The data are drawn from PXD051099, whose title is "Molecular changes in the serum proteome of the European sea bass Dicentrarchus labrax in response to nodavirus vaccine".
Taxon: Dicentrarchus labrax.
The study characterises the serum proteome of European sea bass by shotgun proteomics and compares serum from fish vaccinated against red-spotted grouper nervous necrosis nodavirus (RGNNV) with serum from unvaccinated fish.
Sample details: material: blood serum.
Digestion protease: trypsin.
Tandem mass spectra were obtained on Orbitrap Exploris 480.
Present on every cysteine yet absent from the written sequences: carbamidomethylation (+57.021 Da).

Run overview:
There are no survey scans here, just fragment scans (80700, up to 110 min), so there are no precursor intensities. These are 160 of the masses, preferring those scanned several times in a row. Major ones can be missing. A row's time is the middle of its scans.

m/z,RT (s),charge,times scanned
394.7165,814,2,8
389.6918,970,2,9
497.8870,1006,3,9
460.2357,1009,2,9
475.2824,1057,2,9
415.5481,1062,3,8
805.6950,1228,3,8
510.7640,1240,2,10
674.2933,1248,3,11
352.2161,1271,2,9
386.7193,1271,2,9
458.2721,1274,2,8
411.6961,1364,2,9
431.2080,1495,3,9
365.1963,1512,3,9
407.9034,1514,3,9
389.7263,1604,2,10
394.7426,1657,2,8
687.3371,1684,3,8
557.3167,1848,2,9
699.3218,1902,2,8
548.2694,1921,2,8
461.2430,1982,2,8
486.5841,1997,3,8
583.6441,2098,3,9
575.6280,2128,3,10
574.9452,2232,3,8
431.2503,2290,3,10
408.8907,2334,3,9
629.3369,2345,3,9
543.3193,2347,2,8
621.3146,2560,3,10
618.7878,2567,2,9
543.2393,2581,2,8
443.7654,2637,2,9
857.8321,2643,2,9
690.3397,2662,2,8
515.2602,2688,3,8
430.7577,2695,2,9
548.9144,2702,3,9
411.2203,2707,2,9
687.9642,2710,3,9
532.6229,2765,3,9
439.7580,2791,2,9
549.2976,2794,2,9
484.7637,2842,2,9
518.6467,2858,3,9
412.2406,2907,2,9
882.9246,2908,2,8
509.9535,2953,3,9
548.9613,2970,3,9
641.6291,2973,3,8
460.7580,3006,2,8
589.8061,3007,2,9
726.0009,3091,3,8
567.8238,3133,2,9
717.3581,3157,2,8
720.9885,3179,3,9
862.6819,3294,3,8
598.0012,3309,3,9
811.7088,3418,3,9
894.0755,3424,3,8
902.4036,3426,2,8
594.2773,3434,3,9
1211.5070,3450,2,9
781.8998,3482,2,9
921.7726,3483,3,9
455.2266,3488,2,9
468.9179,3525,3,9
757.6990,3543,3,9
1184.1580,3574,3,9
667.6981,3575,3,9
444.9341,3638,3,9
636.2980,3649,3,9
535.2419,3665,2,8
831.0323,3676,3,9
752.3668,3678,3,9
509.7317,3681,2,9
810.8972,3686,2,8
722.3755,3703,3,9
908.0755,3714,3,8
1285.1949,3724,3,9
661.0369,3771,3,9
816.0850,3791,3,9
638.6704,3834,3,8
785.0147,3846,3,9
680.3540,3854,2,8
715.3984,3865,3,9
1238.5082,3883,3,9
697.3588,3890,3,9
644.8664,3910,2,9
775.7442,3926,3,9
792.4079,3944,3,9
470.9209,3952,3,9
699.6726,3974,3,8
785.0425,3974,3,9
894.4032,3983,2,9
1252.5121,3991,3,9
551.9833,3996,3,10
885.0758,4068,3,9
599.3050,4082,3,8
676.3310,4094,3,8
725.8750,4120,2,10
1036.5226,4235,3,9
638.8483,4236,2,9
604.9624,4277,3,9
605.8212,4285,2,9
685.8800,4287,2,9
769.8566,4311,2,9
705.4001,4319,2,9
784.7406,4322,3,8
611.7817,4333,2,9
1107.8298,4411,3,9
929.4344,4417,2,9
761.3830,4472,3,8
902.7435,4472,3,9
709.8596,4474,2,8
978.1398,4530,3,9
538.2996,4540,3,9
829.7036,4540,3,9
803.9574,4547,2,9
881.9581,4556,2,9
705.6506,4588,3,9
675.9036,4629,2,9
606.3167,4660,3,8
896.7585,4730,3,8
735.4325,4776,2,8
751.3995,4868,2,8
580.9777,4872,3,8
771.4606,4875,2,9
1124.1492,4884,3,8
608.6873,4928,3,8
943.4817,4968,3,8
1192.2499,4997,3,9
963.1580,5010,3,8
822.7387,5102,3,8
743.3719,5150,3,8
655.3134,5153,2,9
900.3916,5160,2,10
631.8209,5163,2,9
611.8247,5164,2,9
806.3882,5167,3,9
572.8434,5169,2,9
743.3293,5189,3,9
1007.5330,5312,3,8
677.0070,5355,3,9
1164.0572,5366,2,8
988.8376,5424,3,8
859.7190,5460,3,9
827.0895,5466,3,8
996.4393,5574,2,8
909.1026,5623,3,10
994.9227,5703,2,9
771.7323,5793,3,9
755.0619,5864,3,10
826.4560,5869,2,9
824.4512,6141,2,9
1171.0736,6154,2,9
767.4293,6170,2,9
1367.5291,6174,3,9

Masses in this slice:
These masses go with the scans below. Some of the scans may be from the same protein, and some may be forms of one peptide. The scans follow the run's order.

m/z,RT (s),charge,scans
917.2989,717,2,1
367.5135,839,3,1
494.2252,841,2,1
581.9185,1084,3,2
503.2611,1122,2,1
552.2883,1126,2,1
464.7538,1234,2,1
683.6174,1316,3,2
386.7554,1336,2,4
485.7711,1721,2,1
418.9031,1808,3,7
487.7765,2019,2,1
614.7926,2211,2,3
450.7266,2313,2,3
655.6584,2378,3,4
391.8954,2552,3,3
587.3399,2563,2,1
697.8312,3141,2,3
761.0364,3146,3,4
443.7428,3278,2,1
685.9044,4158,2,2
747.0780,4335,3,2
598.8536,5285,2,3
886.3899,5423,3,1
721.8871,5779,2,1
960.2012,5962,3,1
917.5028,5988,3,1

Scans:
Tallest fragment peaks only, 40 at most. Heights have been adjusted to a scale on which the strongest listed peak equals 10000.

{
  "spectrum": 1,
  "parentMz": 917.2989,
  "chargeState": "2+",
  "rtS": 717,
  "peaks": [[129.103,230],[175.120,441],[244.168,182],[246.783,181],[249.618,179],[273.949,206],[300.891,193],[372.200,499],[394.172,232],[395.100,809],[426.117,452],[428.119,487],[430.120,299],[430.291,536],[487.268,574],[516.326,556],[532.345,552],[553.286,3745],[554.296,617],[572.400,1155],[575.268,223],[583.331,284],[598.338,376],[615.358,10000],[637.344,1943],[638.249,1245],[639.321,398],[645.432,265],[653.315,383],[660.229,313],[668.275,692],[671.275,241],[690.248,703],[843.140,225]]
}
Candidate sequences: no confident match

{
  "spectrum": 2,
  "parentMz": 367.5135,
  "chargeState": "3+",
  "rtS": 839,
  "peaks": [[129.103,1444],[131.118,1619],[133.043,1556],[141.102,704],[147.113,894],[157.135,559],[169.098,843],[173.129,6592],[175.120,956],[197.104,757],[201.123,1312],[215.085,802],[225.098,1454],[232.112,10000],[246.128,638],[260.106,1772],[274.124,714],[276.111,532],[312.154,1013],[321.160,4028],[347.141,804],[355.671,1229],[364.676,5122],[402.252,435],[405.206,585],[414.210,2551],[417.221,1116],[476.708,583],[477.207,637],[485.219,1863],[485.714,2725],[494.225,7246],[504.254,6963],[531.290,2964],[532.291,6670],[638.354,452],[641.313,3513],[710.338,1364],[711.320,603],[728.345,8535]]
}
Candidate sequences:
1. ICVSHSQNR | firm, 99%
Source protein: Complement C4B (Chido/Rodgers blood group) (LOC127366977, A0A8C4ES51)
Assigned peaks:
imm. C(cam) 133.043
y1 175.120
int SH-CO 197.104
int SH 225.098
int CV-CO 232.112
a2 246.128
int CV 260.106
b2 274.124
y5-H2O 2+ 312.154
y5 2+ 321.160
int CVS 347.141
y6-H2O 2+ 355.671
y6 2+ 364.676
y7-H2O 2+ 405.206
y7 2+ 414.210
y3 417.221
y8-H2O 2+ 485.219
y8-NH3 2+ 485.714
y8 2+ 494.225
y4 504.254
y5 641.313
y6-H2O 710.338
y6-NH3 711.320
y6 728.345

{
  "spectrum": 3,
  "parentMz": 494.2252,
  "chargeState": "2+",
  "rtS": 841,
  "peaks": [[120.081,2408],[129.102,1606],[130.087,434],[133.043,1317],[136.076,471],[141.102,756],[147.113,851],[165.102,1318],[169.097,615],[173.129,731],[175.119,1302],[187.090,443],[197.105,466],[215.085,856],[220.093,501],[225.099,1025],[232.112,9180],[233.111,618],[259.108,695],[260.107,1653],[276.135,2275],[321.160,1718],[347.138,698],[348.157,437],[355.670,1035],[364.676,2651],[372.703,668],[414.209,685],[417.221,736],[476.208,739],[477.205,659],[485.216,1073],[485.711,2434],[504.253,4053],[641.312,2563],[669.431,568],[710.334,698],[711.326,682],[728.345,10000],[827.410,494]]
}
Against scan 2, the neutral mass is about 113.08 Da lighter. The peaks in common include scan 2's y1, y3, y4, y5, y5 2+, y6, y6 2+ and y7 2+.
Candidate sequences:
1. CVSHSQNR | firm, 99%
Source protein: Complement C4B (Chido/Rodgers blood group) (LOC127366977, A0A8C4ES51)
Assigned peaks:
a1 133.043
y1 175.119
int SH-CO 197.105
int SH 225.099
a2 232.112
b2 260.107
y5 2+ 321.160
b3 347.138
y6-H2O 2+ 355.670
y6 2+ 364.676
y7 2+ 414.209
y3 417.221
precursor-H2O 2+ 485.216
precursor-NH3 2+ 485.711
y4 504.253
y5 641.312
y6-H2O 710.334
y6 728.345
y7 827.410

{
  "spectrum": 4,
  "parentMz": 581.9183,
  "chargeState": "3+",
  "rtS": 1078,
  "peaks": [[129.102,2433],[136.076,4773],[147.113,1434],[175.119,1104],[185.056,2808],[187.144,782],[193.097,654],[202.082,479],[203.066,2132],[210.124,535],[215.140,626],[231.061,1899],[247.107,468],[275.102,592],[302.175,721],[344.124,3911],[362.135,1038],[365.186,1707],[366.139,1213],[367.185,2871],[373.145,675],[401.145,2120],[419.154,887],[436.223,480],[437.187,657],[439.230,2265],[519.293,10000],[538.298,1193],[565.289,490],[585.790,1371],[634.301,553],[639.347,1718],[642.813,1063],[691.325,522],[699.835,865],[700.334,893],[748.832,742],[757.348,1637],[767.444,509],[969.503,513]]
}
Candidate sequences:
1. DDDNNSNSDKTVTYR | firm, 99%
Source protein: Complement C4B (Chido/Rodgers blood group) (LOC127366977, A0A8C4ES51)
Assigned peaks:
imm. Y 136.076
y1 175.119
a2 203.066
b2 231.061
y3 439.230
y4 538.298
y10 2+ 585.790
y11-NH3 2+ 634.301
y5 639.347
y11 2+ 642.813
y12-NH3 2+ 691.325
y12 2+ 699.835
y12 2+ M+1 700.334
y13-NH3 2+ 748.832
y13 2+ 757.348
y6 767.444
y8 969.503

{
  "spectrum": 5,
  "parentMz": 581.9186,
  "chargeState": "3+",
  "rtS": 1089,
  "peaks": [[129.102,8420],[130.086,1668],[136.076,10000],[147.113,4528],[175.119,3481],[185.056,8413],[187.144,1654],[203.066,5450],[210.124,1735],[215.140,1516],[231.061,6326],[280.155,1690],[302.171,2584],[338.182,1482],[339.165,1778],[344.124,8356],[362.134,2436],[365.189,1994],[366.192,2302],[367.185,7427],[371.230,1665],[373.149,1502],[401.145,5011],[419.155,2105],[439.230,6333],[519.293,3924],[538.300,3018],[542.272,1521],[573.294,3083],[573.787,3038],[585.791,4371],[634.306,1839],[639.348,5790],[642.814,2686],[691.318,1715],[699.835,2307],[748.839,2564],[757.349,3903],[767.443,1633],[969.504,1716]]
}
The same precursor as scan 4 and at about the same time. The peaks in common include that scan's y4, y5, y6, y8, y10 2+, y11 2+, y12 2+ and y13 2+.
Candidate sequences:
1. DDDNNSNSDKTVTYR | firm, 99%
Source protein: Complement C4B (Chido/Rodgers blood group) (LOC127366977, A0A8C4ES51)
Assigned peaks:
imm. Y 136.076
y1 175.119
a2 203.066
b2 231.061
int TVT 302.171
y2 338.182
int DNN 344.124
y3 439.230
y4 538.300
y9 2+ 542.272
y10 2+ 585.791
y11-NH3 2+ 634.306
y5 639.348
y11 2+ 642.814
y12-NH3 2+ 691.318
y12 2+ 699.835
y13-NH3 2+ 748.839
y13 2+ 757.349
y6 767.443
y8 969.504

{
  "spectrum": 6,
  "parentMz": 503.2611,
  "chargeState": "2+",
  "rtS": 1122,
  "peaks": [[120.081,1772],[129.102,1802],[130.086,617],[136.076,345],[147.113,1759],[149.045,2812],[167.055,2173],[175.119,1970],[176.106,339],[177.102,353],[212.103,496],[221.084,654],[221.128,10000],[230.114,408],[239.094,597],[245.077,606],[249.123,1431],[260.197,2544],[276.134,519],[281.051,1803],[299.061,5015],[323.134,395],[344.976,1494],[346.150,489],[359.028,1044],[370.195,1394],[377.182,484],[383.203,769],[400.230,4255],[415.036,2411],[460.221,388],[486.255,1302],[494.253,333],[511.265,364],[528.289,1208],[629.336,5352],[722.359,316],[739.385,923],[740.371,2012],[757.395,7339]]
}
Candidate sequences:
1. TFQTQPQR | firm, 99%
Source protein: Complement C4B (Chido/Rodgers blood group) (LOC127366977, A0A8C4ES51)
Assigned peaks:
imm. F 120.081
y1 175.119
int QT-H2O 212.103
a2 221.128
int QT 230.114
b2 249.123
int FQ 276.134
y6-H2O 2+ 370.195
b3 377.182
y3-NH3 383.203
y3 400.230
b4-H2O 460.221
precursor-H2O 2+ 494.253
y4-NH3 511.265
y4 528.289
y5 629.336
y6-H2O 739.385
y6-NH3 740.371
y6 757.395

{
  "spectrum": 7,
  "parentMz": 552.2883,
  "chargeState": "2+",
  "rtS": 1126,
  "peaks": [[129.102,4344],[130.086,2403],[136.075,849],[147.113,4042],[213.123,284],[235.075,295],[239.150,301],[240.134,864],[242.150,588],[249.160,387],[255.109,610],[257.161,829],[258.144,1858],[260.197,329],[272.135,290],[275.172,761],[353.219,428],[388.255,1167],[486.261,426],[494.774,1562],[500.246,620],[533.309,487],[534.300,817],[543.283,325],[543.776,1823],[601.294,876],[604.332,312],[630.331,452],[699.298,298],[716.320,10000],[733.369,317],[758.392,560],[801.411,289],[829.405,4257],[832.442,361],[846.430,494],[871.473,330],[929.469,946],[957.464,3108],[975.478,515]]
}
Candidate sequences:
1. DRVETDLQK | firm, 99%
Source protein: Complement C4B (Chido/Rodgers blood group) (LOC127366977, A0A8C4ES51)
Assigned peaks:
y1-H2O 129.102
y1-NH3 130.086
y1 147.113
int LQ 242.150
b2-NH3 255.109
y2-H2O 257.161
y2-NH3 258.144
b2 272.135
y2 275.172
y3 388.255
y8 2+ 494.774
b4 500.246
precursor-H2O 2+ 543.283
precursor-NH3 2+ 543.776
b5 601.294
y5 604.332
b6-NH3 699.298
b6 716.320
y6 733.369
a7 801.411
b7 829.405
y7 832.442
a8 929.469
b8 957.464

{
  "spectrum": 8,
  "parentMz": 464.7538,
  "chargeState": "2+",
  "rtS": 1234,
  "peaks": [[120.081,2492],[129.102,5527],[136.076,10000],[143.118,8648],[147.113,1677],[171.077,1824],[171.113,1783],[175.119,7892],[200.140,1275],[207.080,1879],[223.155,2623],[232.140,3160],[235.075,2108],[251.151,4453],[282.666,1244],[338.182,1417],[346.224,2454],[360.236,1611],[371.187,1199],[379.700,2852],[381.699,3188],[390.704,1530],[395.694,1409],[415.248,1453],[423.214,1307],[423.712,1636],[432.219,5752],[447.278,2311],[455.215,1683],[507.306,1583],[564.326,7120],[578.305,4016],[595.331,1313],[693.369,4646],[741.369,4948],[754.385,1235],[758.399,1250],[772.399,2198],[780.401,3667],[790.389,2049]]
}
Candidate sequences:
1. VAYRTYR | good, 90%
Source protein: Elastin microfibril interfacer 1a (emilin1a, A0A8P4G714)
Assigned peaks:
imm. Y 136.076
a2 143.118
b2 171.113
y1 175.119
y2 338.182
y5-NH3 2+ 371.187
y5 2+ 379.700
y4-NH3 578.305
y4 595.331
y5-NH3 741.369
b6 754.385
y5 758.399

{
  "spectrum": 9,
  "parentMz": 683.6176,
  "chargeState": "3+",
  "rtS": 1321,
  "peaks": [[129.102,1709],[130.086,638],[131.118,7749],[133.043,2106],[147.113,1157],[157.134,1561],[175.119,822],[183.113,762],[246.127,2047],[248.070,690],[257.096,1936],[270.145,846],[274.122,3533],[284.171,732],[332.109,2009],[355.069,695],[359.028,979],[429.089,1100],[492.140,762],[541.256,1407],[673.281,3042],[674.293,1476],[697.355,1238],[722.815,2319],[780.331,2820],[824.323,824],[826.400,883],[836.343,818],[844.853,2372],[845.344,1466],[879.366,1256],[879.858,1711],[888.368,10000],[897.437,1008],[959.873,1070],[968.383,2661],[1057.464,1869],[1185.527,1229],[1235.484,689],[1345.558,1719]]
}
Candidate sequences:
1. LCSEDVCQCAERPCHK | firm, 99%
Source protein: Complement C4B (Chido/Rodgers blood group) (LOC127366977, A0A8C4ES51)
Assigned peaks:
y1-H2O 129.102
y1-NH3 130.086
imm. C(cam) 133.043
y1 147.113
a2 246.127
int CS 248.070
b2 274.122
y2 284.171
int SED 332.109
int CSED 492.140
y4 541.256
y10 2+ 673.281
y5 697.355
y11 2+ 722.815
y12 2+ 780.331
y6 826.400
y13-NH3 2+ 836.343
y13 2+ 844.853
y14-H2O 2+ 879.366
y14-NH3 2+ 879.858
y14 2+ 888.368
y7 897.437
y15-NH3 2+ 959.873
y15 2+ 968.383
y8 1057.464
y9 1185.527
y10 1345.558

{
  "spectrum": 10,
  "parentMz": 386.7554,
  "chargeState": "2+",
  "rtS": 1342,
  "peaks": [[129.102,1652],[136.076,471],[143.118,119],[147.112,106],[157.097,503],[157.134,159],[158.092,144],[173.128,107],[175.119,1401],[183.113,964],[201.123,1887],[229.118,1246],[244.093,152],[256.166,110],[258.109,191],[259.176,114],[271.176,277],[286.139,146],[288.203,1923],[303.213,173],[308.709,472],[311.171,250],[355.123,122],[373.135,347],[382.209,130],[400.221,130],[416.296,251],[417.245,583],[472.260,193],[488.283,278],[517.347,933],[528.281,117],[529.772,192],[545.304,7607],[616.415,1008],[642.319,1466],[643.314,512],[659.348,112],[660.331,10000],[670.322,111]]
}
Candidate sequences:
1. VGVTLKR | firm, 98%
Source protein: Myosin IXA (A0A8C4HKM4)
Assigned peaks:
a2 129.102
b2 157.097
y1-NH3 158.092
y1 175.119
b3 256.166
y4 2+ 259.176
y2 303.213
y5 2+ 308.709
y3 416.296
y4 517.347
y5 616.415

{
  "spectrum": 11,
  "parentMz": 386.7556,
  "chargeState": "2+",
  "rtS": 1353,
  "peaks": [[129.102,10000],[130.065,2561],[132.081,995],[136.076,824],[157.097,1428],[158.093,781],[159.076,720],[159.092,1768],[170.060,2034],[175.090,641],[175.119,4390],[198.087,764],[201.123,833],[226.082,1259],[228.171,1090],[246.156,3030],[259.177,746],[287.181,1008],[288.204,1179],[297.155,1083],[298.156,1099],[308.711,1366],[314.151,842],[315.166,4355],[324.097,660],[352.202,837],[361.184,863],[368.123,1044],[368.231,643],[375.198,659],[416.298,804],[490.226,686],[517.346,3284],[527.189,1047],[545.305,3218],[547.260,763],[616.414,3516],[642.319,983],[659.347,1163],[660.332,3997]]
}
The same precursor as scan 10 and at about the same time. Recurring here: that scan's b2, y1, y3, y4, y4 2+, y5 and y5 2+.
Candidate sequences:
1. VGVTLKR | good, 85%
Source protein: Myosin IXA (A0A8C4HKM4)
Assigned peaks:
a2 129.102
b2 157.097
y1-NH3 158.093
y1 175.119
a3 228.171
y4 2+ 259.177
y5 2+ 308.711
y3 416.298
y4 517.346
y5 616.414

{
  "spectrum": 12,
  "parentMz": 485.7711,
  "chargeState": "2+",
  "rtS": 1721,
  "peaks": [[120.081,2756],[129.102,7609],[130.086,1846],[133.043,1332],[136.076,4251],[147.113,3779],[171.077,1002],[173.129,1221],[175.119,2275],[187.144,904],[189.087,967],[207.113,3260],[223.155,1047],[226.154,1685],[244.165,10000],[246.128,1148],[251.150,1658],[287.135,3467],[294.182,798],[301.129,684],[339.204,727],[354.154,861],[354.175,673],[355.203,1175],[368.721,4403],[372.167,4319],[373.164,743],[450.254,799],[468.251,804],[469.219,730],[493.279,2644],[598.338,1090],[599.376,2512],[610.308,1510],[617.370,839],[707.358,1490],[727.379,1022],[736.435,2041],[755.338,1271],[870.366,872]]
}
Candidate sequences:
1. AYHLLEPK | firm, 99%
Source protein: Complement C4B (Chido/Rodgers blood group) (LOC127366977, A0A8C4ES51)
Assigned peaks:
y1-H2O 129.102
y1-NH3 130.086
imm. Y 136.076
y1 147.113
a2 207.113
int HL-CO 223.155
y2-H2O 226.154
y2 244.165
int HL 251.150
int YH 301.129
b3-H2O 354.154
y6 2+ 368.721
b3 372.167
y7 2+ 450.254
int HLLE 493.279
b5 598.338
y5 599.376
b6 727.379
y6 736.435

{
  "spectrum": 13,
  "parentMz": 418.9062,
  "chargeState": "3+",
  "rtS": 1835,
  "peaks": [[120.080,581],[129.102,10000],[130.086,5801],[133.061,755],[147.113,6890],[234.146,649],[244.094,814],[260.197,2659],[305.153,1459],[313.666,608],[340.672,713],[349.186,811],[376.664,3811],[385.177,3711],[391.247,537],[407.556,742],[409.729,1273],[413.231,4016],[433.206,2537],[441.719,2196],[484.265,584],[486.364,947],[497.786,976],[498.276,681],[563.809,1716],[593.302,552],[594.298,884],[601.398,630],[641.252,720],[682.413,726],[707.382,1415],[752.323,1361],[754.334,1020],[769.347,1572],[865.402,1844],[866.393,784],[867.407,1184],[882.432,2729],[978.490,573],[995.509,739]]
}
Candidate sequences:
1. [Gln->pyro-Glu]-QREDEKIILK | firm, 99%
Source protein: Leucine zipper protein 1 (luzp1, A0A8C4DHZ5)
Assigned peaks:
y1-H2O 129.102
y1-NH3 130.086
y1 147.113
y2 260.197
b6-NH3 2+ 376.664
b6 2+ 385.177
precursor-NH3 3+ 413.231
b7-NH3 2+ 433.206
b7 2+ 441.719
y4 486.364
b5 641.252
b6-NH3 752.323
b6 769.347
b7-NH3 865.402
b7 882.432
b8-NH3 978.490
b8 995.509

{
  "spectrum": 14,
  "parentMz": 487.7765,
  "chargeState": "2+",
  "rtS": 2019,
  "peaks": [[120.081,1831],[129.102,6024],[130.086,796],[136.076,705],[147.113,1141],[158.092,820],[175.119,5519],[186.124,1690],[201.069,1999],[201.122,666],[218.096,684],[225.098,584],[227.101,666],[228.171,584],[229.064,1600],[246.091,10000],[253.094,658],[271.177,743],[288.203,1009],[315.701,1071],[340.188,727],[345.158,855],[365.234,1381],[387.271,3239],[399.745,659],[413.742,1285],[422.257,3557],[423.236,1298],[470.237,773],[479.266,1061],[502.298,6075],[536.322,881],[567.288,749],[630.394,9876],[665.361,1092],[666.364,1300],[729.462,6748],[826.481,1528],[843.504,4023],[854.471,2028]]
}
Candidate sequences:
1. MNVKDVLR | firm, 99%
Source protein: Complement C4B (Chido/Rodgers blood group) (LOC127366977, A0A8C4ES51)
Assigned peaks:
y1-NH3 158.092
y1 175.119
a2 218.096
int VK 228.171
b2-NH3 229.064
b2 246.091
y2-NH3 271.177
y2 288.203
y5 2+ 315.701
b3 345.158
y6 2+ 365.234
y3 387.271
y7-NH3 2+ 413.742
y7 2+ 422.257
precursor-NH3 2+ 479.266
y4 502.298
y5 630.394
y6 729.462
y7-NH3 826.481
y7 843.504
Further peaks fit a co-eluting peptide: ISHTQPEEITFR (3+, m/z 486.58): b2 201.122, y3 423.236, y4 536.322, b5 567.288, y5 665.361

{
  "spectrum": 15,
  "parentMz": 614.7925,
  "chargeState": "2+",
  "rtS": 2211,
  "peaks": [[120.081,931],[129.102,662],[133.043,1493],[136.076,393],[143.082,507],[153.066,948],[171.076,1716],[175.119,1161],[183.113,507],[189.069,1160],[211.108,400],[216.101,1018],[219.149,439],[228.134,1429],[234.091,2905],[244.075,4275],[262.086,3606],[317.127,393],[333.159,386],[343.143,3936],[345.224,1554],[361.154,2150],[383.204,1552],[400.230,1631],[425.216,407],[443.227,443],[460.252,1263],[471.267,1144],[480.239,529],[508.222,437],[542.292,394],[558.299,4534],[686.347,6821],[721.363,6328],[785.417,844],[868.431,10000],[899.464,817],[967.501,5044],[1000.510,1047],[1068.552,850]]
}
Candidate sequences:
1. CTVFYSAPQR | firm, 99%
Source protein: Complement C4B (Chido/Rodgers blood group) (LOC127366977, A0A8C4ES51)
Assigned peaks:
imm. F 120.081
a1 133.043
imm. Y 136.076
y1 175.119
a2 234.091
b2-H2O 244.075
b2 262.086
a3 333.159
b3-H2O 343.143
b3 361.154
y3-NH3 383.204
y3 400.230
y4 471.267
b4 508.222
y5 558.299
y6 721.363
y7 868.431
y8 967.501
y9 1068.552

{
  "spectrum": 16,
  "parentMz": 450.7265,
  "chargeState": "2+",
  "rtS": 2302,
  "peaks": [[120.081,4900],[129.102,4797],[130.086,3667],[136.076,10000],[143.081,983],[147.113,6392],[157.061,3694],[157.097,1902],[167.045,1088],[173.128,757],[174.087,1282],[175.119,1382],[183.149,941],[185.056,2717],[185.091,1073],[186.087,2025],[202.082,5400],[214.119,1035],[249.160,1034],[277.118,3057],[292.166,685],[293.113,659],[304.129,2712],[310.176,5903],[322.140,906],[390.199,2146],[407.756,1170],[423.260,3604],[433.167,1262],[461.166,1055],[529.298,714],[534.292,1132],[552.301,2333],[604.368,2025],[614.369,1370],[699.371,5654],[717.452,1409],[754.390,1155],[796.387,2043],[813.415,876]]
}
Candidate sequences:
1. SNFELYK | firm, 99%
Source protein: Complement C4B (Chido/Rodgers blood group) (LOC127366977, A0A8C4ES51)
Assigned peaks:
imm. F 120.081
y1-H2O 129.102
y1-NH3 130.086
imm. Y 136.076
y1 147.113
a2 174.087
b2-NH3 185.056
b2 202.082
int FE 277.118
y2-H2O 292.166
y2 310.176
int FEL 390.199
y3 423.260
b4-NH3 461.166
y4-H2O 534.292
y4 552.301
y5 699.371
y6-NH3 796.387
y6 813.415

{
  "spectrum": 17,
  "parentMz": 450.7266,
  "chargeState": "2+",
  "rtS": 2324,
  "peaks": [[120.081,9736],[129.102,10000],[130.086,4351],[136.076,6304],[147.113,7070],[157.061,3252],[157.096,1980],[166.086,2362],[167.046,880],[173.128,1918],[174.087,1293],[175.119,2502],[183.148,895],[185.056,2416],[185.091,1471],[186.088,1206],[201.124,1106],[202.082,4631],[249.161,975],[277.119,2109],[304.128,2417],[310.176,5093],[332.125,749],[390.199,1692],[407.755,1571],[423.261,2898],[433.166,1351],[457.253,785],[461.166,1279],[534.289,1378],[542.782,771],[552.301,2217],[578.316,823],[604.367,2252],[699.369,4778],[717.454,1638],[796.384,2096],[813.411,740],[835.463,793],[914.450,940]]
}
Same precursor as scan 16 and at about the same time. Shared peaks include scan 16's b2, y1, y2, y3, y4, y5 and y6.
Candidate sequences:
1. SNFELYK | firm, 99%
Source protein: Complement C4B (Chido/Rodgers blood group) (LOC127366977, A0A8C4ES51)
Assigned peaks:
imm. F 120.081
y1-H2O 129.102
y1-NH3 130.086
imm. Y 136.076
y1 147.113
a2 174.087
b2-NH3 185.056
b2 202.082
int FE 277.119
y2 310.176
b3-NH3 332.125
int FEL 390.199
y3 423.261
b4-NH3 461.166
y4-H2O 534.289
y4 552.301
y5 699.369
y6-NH3 796.384
y6 813.411

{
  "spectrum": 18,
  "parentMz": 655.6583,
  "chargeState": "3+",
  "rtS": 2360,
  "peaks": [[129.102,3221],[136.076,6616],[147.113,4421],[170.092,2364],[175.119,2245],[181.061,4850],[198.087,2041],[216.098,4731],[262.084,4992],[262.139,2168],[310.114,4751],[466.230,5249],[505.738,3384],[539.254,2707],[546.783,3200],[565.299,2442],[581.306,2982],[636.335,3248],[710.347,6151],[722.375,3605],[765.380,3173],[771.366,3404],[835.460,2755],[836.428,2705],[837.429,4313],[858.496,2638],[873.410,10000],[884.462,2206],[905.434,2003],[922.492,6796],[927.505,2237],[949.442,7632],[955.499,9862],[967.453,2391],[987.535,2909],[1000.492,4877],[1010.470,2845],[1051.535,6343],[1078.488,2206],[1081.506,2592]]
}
Candidate sequences:
1. RPPEQYIAHYEVSYGR | good, 90%
Source protein: Complement C4B (Chido/Rodgers blood group) (LOC127366977, A0A8C4ES51)
Assigned peaks:
imm. Y 136.076
y1 175.119
y8 2+ 505.738
b9 2+ 546.783
y5 581.306
y6 710.347
y7 873.410
b7 884.462
a8 927.505
b8 955.499
y8 1010.470
y9 1081.506

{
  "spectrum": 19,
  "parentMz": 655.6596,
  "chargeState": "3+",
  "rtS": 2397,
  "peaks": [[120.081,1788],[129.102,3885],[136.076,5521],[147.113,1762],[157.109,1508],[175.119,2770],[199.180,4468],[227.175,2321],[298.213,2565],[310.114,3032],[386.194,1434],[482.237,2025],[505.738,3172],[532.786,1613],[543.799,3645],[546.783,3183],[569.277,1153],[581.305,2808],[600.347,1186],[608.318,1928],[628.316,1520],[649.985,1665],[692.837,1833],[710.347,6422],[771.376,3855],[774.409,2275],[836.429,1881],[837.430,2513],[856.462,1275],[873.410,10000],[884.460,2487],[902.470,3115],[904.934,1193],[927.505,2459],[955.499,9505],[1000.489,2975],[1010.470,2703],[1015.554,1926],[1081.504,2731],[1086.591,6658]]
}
The same precursor as scan 18. Shared peaks include scan 18's b9 2+, y1, y5, y6, y7, y8, y8 2+ and y9.
Candidate sequences:
1. RPPEQYIAHYEVSYGR | firm, 99%
Source protein: Complement C4B (Chido/Rodgers blood group) (LOC127366977, A0A8C4ES51)
Assigned peaks:
imm. Y 136.076
y1-H2O 157.109
y1 175.119
b6 2+ 386.194
y4 482.237
y8 2+ 505.738
b9 2+ 546.783
y5 581.305
b5 608.318
b10 2+ 628.316
precursor-NH3 3+ 649.985
b11 2+ 692.837
y6 710.347
b6 771.376
a7 856.462
y7 873.410
b7 884.460
y15 2+ 904.934
a8 927.505
b8 955.499
y8 1010.470
y9 1081.504

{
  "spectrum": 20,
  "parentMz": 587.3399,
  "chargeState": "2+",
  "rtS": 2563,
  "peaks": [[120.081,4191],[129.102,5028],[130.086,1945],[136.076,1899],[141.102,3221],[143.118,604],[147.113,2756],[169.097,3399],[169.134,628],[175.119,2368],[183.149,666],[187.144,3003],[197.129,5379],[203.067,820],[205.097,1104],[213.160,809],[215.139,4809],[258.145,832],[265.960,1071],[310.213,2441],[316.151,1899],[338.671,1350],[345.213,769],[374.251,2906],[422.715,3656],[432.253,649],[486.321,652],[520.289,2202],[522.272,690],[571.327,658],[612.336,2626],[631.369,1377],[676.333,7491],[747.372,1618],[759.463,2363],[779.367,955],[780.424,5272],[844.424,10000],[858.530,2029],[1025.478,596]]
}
Candidate sequences:
1. SDIVKLELEK | good, 90%
Source protein: Complement C4B (Chido/Rodgers blood group) (LOC127366977, A0A8C4ES51)
Assigned peaks:
y1-H2O 129.102
y1-NH3 130.086
y1 147.113
b2 203.067
y2-H2O 258.145
b3 316.151
y5 631.369
y6 759.463
y7 858.530
Further peaks fit a co-eluting peptide: LTIPAPM[Oxidation]SPTK (2+, m/z 586.32): b2 215.139, y3 345.213, y6 676.333, y7 747.372, y8 844.424

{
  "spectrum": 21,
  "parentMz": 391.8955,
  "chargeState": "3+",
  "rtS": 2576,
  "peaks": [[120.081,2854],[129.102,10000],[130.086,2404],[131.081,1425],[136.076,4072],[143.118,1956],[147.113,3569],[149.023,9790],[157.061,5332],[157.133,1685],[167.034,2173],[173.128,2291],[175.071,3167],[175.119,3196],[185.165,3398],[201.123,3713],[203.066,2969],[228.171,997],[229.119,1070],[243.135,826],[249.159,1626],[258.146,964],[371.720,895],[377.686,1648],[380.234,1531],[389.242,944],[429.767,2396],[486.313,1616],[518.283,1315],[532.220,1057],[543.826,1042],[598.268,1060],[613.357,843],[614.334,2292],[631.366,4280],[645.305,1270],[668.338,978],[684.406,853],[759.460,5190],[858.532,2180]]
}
Same neutral mass as scan 20, in a different charge state and at about the same time. Recurring here: scan 20's b2, y1, y5, y6 and y7.
Candidate sequences:
1. SDIVKLELEK | firm, 99%
Source protein: Complement C4B (Chido/Rodgers blood group) (LOC127366977, A0A8C4ES51)
Assigned peaks:
y1-H2O 129.102
y1-NH3 130.086
y1 147.113
a2 175.071
b2 203.066
y2-H2O 258.146
y6-NH3 2+ 371.720
y6 2+ 380.234
y3 389.242
y7 2+ 429.767
y8 2+ 486.313
y4 518.283
y9 2+ 543.826
y5-H2O 613.357
y5-NH3 614.334
y5 631.366
y6 759.460
y7 858.532

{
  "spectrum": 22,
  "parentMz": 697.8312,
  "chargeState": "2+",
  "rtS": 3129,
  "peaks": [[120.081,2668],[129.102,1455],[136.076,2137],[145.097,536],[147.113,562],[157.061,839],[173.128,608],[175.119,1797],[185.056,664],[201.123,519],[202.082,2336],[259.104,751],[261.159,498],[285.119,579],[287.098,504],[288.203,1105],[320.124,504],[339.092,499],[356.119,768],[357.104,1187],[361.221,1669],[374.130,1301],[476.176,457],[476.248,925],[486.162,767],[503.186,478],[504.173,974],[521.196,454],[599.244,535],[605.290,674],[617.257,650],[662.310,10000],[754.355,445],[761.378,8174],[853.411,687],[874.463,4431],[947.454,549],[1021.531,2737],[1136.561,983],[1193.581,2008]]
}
Candidate sequences:
1. SNGDFLVGEDSVR | firm, 99%
Source protein: Complement C4B (Chido/Rodgers blood group) (LOC127366977, A0A8C4ES51)
Assigned peaks:
imm. F 120.081
y1 175.119
b2-NH3 185.056
b2 202.082
b3 259.104
int FL 261.159
int NGD 287.098
int GDF 320.124
b4-H2O 356.119
b4-NH3 357.104
y3 361.221
b4 374.130
y4 476.248
b5-H2O 503.186
b5-NH3 504.173
b5 521.196
y5 605.290
b6-NH3 617.257
y6 662.310
y7 761.378
y8 874.463
y9 1021.531
y10 1136.561
y11 1193.581

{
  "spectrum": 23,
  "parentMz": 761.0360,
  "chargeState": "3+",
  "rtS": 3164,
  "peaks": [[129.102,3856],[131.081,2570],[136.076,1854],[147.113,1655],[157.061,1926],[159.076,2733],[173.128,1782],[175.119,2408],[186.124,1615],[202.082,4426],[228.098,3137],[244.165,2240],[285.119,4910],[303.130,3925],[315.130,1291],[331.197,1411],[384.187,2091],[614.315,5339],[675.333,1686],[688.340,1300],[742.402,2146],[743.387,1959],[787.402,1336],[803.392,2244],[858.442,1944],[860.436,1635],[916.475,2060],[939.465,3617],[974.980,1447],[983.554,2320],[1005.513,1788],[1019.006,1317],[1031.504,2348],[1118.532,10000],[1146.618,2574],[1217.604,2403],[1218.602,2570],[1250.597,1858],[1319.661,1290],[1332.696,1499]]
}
Candidate sequences:
1. ASSSAGTCLNWYLQKPGESPK | firm, 99%
Source protein: Ig-like domain-containing protein (A0A8C4ECW4)
Assigned peaks:
y1-H2O 129.102
a2 131.081
imm. Y 136.076
y1 147.113
b2 159.076
b3-H2O 228.098
y2 244.165
int SSAG 303.130
b4-H2O 315.130
y3 331.197
y6 614.315
y14 2+ 860.436
y16 2+ 939.465
y17 2+ 974.980
y9 983.554
y10 1146.618
y11 1332.696

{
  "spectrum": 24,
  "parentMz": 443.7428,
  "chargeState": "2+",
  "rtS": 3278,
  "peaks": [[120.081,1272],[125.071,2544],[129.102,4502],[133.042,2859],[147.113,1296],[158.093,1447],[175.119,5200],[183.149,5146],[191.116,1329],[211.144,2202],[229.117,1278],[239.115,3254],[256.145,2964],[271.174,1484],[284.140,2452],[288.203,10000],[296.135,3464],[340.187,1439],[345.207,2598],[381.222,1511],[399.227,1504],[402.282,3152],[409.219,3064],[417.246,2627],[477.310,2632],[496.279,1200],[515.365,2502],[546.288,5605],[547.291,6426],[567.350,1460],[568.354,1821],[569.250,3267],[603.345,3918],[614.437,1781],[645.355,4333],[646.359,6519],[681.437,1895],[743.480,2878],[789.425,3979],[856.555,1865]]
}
Candidate sequences: not identified

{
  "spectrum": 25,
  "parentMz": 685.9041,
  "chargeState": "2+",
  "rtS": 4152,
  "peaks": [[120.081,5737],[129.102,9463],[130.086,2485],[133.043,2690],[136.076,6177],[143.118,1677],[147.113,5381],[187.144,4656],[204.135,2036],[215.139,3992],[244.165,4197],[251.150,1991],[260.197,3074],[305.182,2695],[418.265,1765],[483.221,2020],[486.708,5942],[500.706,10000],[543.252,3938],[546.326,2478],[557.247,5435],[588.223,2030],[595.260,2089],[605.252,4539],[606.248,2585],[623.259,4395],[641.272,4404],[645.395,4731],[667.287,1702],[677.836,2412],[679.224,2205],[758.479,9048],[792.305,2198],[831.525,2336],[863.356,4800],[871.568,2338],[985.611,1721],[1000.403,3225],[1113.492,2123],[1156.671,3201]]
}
Candidate sequences:
1. LTGNNIIVQLTGK | firm, 99%
Source protein: Complement C4B (Chido/Rodgers blood group) (LOC127366977, A0A8C4ES51)
Assigned peaks:
y1-H2O 129.102
y1-NH3 130.086
y1 147.113
a2 187.144
y2 204.135
b2 215.139
a3 244.165
y3 305.182
y4 418.265
b5-NH3 483.221
y5 546.326
y6 645.395
y7 758.479
y8 871.568
y9 985.611
y11 1156.671

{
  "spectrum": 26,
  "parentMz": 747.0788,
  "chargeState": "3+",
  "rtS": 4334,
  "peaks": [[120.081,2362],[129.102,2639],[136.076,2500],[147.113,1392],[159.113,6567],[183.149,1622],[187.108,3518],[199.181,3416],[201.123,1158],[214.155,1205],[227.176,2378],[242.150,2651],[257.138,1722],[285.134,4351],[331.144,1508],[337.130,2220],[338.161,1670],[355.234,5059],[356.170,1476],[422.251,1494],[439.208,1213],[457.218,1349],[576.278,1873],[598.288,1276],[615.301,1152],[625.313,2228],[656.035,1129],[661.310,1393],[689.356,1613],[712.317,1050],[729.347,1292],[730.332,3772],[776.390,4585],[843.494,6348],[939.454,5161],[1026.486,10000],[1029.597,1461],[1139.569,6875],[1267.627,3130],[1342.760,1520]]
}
Candidate sequences:
1. SVSPEANVIAELSVPGKSDIVK | tentative, 60%
Source protein: Complement C4B (Chido/Rodgers blood group) (LOC127366977, A0A8C4ES51), if the peptide is right
Assigned peaks:
y1-H2O 129.102
y1 147.113
a2 159.113
b2 187.108
y8 2+ 422.251
y19 3+ 656.035
y8 843.494
y10 1029.597
y13 1342.760
Further peaks fit a co-eluting peptide: ILQLSYSLNSEAR (2+, m/z 747.40): b2 227.176, b3 355.234, y5 576.278, y6 689.356, y7 776.390, y8 939.454, y9 1026.486, y10 1139.569, y11 1267.627

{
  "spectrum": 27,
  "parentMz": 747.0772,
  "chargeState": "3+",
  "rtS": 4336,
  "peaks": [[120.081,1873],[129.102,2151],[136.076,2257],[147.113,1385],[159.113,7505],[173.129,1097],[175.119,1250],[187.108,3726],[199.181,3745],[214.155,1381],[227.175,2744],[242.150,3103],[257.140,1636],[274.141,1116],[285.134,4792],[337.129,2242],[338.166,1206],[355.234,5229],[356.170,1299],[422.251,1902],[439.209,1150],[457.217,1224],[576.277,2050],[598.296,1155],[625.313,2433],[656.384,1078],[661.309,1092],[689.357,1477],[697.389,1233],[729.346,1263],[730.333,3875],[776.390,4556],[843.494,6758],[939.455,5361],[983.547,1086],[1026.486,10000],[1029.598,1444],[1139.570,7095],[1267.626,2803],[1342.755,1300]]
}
Candidate sequences:
1. SVSPEANVIAELSVPGKSDIVK | good, 90%
Source protein: Complement C4B (Chido/Rodgers blood group) (LOC127366977, A0A8C4ES51)
Assigned peaks:
y1-H2O 129.102
y1 147.113
a2 159.113
b2 187.108
b3 274.141
y8 2+ 422.251
y8 843.494
y19 2+ 983.547
y10 1029.598
y13 1342.755
Further peaks fit a co-eluting peptide: ILQLSYSLNSEAR (2+, m/z 747.40): y1 175.119, b2 227.175, b3 355.234, y5 576.277, y6 689.357, y7 776.390, y8 939.455, y9 1026.486, y10 1139.570, y11 1267.626

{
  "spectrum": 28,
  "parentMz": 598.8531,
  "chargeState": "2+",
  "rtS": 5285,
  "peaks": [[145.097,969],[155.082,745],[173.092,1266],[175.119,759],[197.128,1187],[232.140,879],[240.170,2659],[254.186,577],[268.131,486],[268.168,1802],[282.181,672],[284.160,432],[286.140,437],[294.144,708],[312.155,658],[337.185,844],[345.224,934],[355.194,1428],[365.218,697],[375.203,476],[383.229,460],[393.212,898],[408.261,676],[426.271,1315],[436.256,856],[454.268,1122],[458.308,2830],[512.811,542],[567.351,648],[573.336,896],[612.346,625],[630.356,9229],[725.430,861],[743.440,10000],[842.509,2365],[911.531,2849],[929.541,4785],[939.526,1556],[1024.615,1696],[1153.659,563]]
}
Candidate sequences: none found

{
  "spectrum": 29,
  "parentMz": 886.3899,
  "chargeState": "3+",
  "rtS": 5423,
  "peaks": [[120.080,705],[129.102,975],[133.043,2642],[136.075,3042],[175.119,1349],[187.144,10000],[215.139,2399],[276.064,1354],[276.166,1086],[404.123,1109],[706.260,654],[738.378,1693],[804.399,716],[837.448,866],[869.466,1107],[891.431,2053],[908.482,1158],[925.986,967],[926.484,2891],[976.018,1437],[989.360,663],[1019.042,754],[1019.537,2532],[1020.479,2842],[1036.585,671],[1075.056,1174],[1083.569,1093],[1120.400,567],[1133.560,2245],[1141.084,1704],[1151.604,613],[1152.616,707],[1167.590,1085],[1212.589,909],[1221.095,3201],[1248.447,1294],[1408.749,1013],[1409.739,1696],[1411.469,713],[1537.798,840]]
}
Candidate sequences:
1. DGSTTDSHGMMQYLLESNTWVER | good, 90%
Source protein: Complement C4B (Chido/Rodgers blood group) (LOC127366977, A0A8C4ES51)
Assigned peaks:
imm. Y 136.075
y1 175.119
b13 2+ 706.260
y6 804.399
y7 891.431
b10 989.360
y8 1020.479
b11 1120.400
y9 1133.560
Further peaks fit a co-eluting peptide: TICDQSVNSLQGSIDKAVGYLETR (3+, m/z 885.44): b2 215.139, y2 276.166, y6 738.378, y7 837.448, y8 908.482, y10 1151.604, y13 1408.749

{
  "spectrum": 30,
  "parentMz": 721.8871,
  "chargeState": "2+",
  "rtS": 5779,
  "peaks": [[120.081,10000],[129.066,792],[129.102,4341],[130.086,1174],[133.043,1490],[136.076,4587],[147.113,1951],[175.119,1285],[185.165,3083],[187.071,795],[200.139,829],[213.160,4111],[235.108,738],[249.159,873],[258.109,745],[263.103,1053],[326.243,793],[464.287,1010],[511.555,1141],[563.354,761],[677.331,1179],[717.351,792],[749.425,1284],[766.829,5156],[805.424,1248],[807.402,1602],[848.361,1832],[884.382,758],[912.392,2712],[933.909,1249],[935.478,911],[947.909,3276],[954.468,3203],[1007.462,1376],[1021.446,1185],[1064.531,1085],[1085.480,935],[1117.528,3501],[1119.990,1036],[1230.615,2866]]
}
Candidate sequences:
1. VLLYFNELFER | firm, 99%
Source protein: Complement C4B (Chido/Rodgers blood group) (LOC127366977, A0A8C4ES51)
Assigned peaks:
imm. F 120.081
imm. Y 136.076
y1 175.119
a2 185.165
b2 213.160
b3 326.243
y6 807.402
y7 954.468
y8 1117.528
y9 1230.615

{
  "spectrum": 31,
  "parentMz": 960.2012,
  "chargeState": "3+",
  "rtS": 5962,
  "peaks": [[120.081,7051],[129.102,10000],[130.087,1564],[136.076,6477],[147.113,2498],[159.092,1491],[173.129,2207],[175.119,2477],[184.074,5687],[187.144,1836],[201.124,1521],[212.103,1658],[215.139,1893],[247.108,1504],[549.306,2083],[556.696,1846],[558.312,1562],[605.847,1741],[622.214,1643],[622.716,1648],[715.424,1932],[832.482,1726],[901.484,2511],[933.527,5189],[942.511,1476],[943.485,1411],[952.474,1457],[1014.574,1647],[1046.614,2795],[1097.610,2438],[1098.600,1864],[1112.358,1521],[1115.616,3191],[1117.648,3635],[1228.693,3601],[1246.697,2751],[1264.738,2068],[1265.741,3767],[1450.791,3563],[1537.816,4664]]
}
Candidate sequences:
1. KLTGMAIADITLLSGFEALTTDLDKLK | firm, 99%
Source protein: Complement C4B (Chido/Rodgers blood group) (LOC127366977, A0A8C4ES51)
Assigned peaks:
imm. F 120.081
y1-H2O 129.102
y1-NH3 130.087
y1 147.113
int LS-CO 173.129
int LT-CO 187.144
int LS 201.124
int LT 215.139
b11-H2O 2+ 549.306
b11 2+ 558.312
b12-H2O 2+ 605.847
b7 715.424
y7 832.482
b9 901.484
y8 933.527
b10 1014.574
y9 1046.614
b11-H2O 1097.610
b11-NH3 1098.600
b11 1115.616
y10 1117.648
b12 1228.693
y11 1246.697
y13 1450.791
y14 1537.816

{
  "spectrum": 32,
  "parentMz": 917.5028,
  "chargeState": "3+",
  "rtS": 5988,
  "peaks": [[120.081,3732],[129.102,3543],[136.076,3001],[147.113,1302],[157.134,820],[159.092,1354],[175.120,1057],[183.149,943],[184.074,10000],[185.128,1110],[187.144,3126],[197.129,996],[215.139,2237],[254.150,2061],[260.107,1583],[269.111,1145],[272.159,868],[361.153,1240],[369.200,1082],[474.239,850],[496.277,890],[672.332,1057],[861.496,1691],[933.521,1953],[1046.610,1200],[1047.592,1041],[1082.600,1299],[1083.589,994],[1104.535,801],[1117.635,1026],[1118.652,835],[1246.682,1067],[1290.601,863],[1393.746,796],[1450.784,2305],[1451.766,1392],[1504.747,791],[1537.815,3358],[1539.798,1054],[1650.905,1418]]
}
Relative to scan 31, the neutral mass is about 128.10 Da lighter. Recurring here: scan 31's y1, y8, y9, y10, y11, y13 and y14.
Candidate sequences:
1. LTGMAIADITLLSGFEALTTDLDKLK | firm, 99%
Source protein: Complement C4B (Chido/Rodgers blood group) (LOC127366977, A0A8C4ES51)
Assigned peaks:
imm. F 120.081
y1-H2O 129.102
y1 147.113
int AI-CO 157.134
int AI 185.128
a2 187.144
b2-H2O 197.129
b2 215.139
b3-H2O 254.150
int GMA 260.107
b3 272.159
int TGMA 361.153
b5 474.239
y8 933.521
y9 1046.610
y20 2+ 1082.600
y10 1117.635
y11 1246.682
y12 1393.746
y13 1450.784
y14 1537.815
y15 1650.905

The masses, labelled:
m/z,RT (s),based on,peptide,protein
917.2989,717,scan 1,unknown,-
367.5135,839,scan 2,ICVSHSQNR,Complement C4B (Chido/Rodgers blood group) (A0A8C4ES51)
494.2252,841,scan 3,CVSHSQNR,Complement C4B (Chido/Rodgers blood group) (A0A8C4ES51)
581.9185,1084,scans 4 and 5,DDDNNSNSDKTVTYR,Complement C4B (Chido/Rodgers blood group) (A0A8C4ES51)
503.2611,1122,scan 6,TFQTQPQR,Complement C4B (Chido/Rodgers blood group) (A0A8C4ES51)
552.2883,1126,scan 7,DRVETDLQK,Complement C4B (Chido/Rodgers blood group) (A0A8C4ES51)
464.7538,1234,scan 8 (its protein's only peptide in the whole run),VAYRTYR,emilin1a (rests on one peptide)
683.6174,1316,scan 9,LCSEDVCQCAERPCHK,Complement C4B (Chido/Rodgers blood group) (A0A8C4ES51)
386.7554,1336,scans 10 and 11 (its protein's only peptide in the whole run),VGVTLKR,Myosin IXA (A0A8C4HKM4) (rests on one peptide)
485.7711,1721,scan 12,AYHLLEPK,Complement C4B (Chido/Rodgers blood group) (A0A8C4ES51)
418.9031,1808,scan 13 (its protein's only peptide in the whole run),[Gln->pyro-Glu]-QREDEKIILK,luzp1 (rests on one peptide)
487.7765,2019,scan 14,MNVKDVLR,Complement C4B (Chido/Rodgers blood group) (A0A8C4ES51)
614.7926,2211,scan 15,CTVFYSAPQR,Complement C4B (Chido/Rodgers blood group) (A0A8C4ES51)
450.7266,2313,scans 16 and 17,SNFELYK,Complement C4B (Chido/Rodgers blood group) (A0A8C4ES51)
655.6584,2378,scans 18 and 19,RPPEQYIAHYEVSYGR,Complement C4B (Chido/Rodgers blood group) (A0A8C4ES51)
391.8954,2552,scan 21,SDIVKLELEK,Complement C4B (Chido/Rodgers blood group) (A0A8C4ES51)
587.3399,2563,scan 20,SDIVKLELEK,Complement C4B (Chido/Rodgers blood group) (A0A8C4ES51)
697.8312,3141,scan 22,SNGDFLVGEDSVR,Complement C4B (Chido/Rodgers blood group) (A0A8C4ES51)
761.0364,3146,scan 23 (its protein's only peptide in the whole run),ASSSAGTCLNWYLQKPGESPK,Ig-like domain-containing protein (A0A8C4ECW4) (rests on one peptide)
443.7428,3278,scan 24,unknown,-
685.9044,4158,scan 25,LTGNNIIVQLTGK,Complement C4B (Chido/Rodgers blood group) (A0A8C4ES51)
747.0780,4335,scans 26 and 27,SVSPEANVIAELSVPGKSDIVK,Complement C4B (Chido/Rodgers blood group) (A0A8C4ES51)
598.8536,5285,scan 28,unknown,-
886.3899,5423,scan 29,DGSTTDSHGMMQYLLESNTWVER,Complement C4B (Chido/Rodgers blood group) (A0A8C4ES51)
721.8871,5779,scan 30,VLLYFNELFER,Complement C4B (Chido/Rodgers blood group) (A0A8C4ES51)
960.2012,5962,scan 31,KLTGMAIADITLLSGFEALTTDLDKLK,Complement C4B (Chido/Rodgers blood group) (A0A8C4ES51)
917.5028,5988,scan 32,LTGMAIADITLLSGFEALTTDLDKLK,Complement C4B (Chido/Rodgers blood group) (A0A8C4ES51)

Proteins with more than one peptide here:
- Scans 2, 3, 4, 5, 6, 7, 9, 12, 14, 15, 16, 17, 18, 19, 20, 21, 22, 25, 27, 29, 30, 31 and 32: 19 peptides of Complement C4B (Chido/Rodgers blood group) (LOC127366977, A0A8C4ES51). These scans cover residues 1292-1318, 1321-1342, 1352-1359, 1418-1495, 1529-1538, 1545-1560, 1564-1571, 1602-1629 and 1653-1675 of its 1708 residues. Scan 26 may belong here too.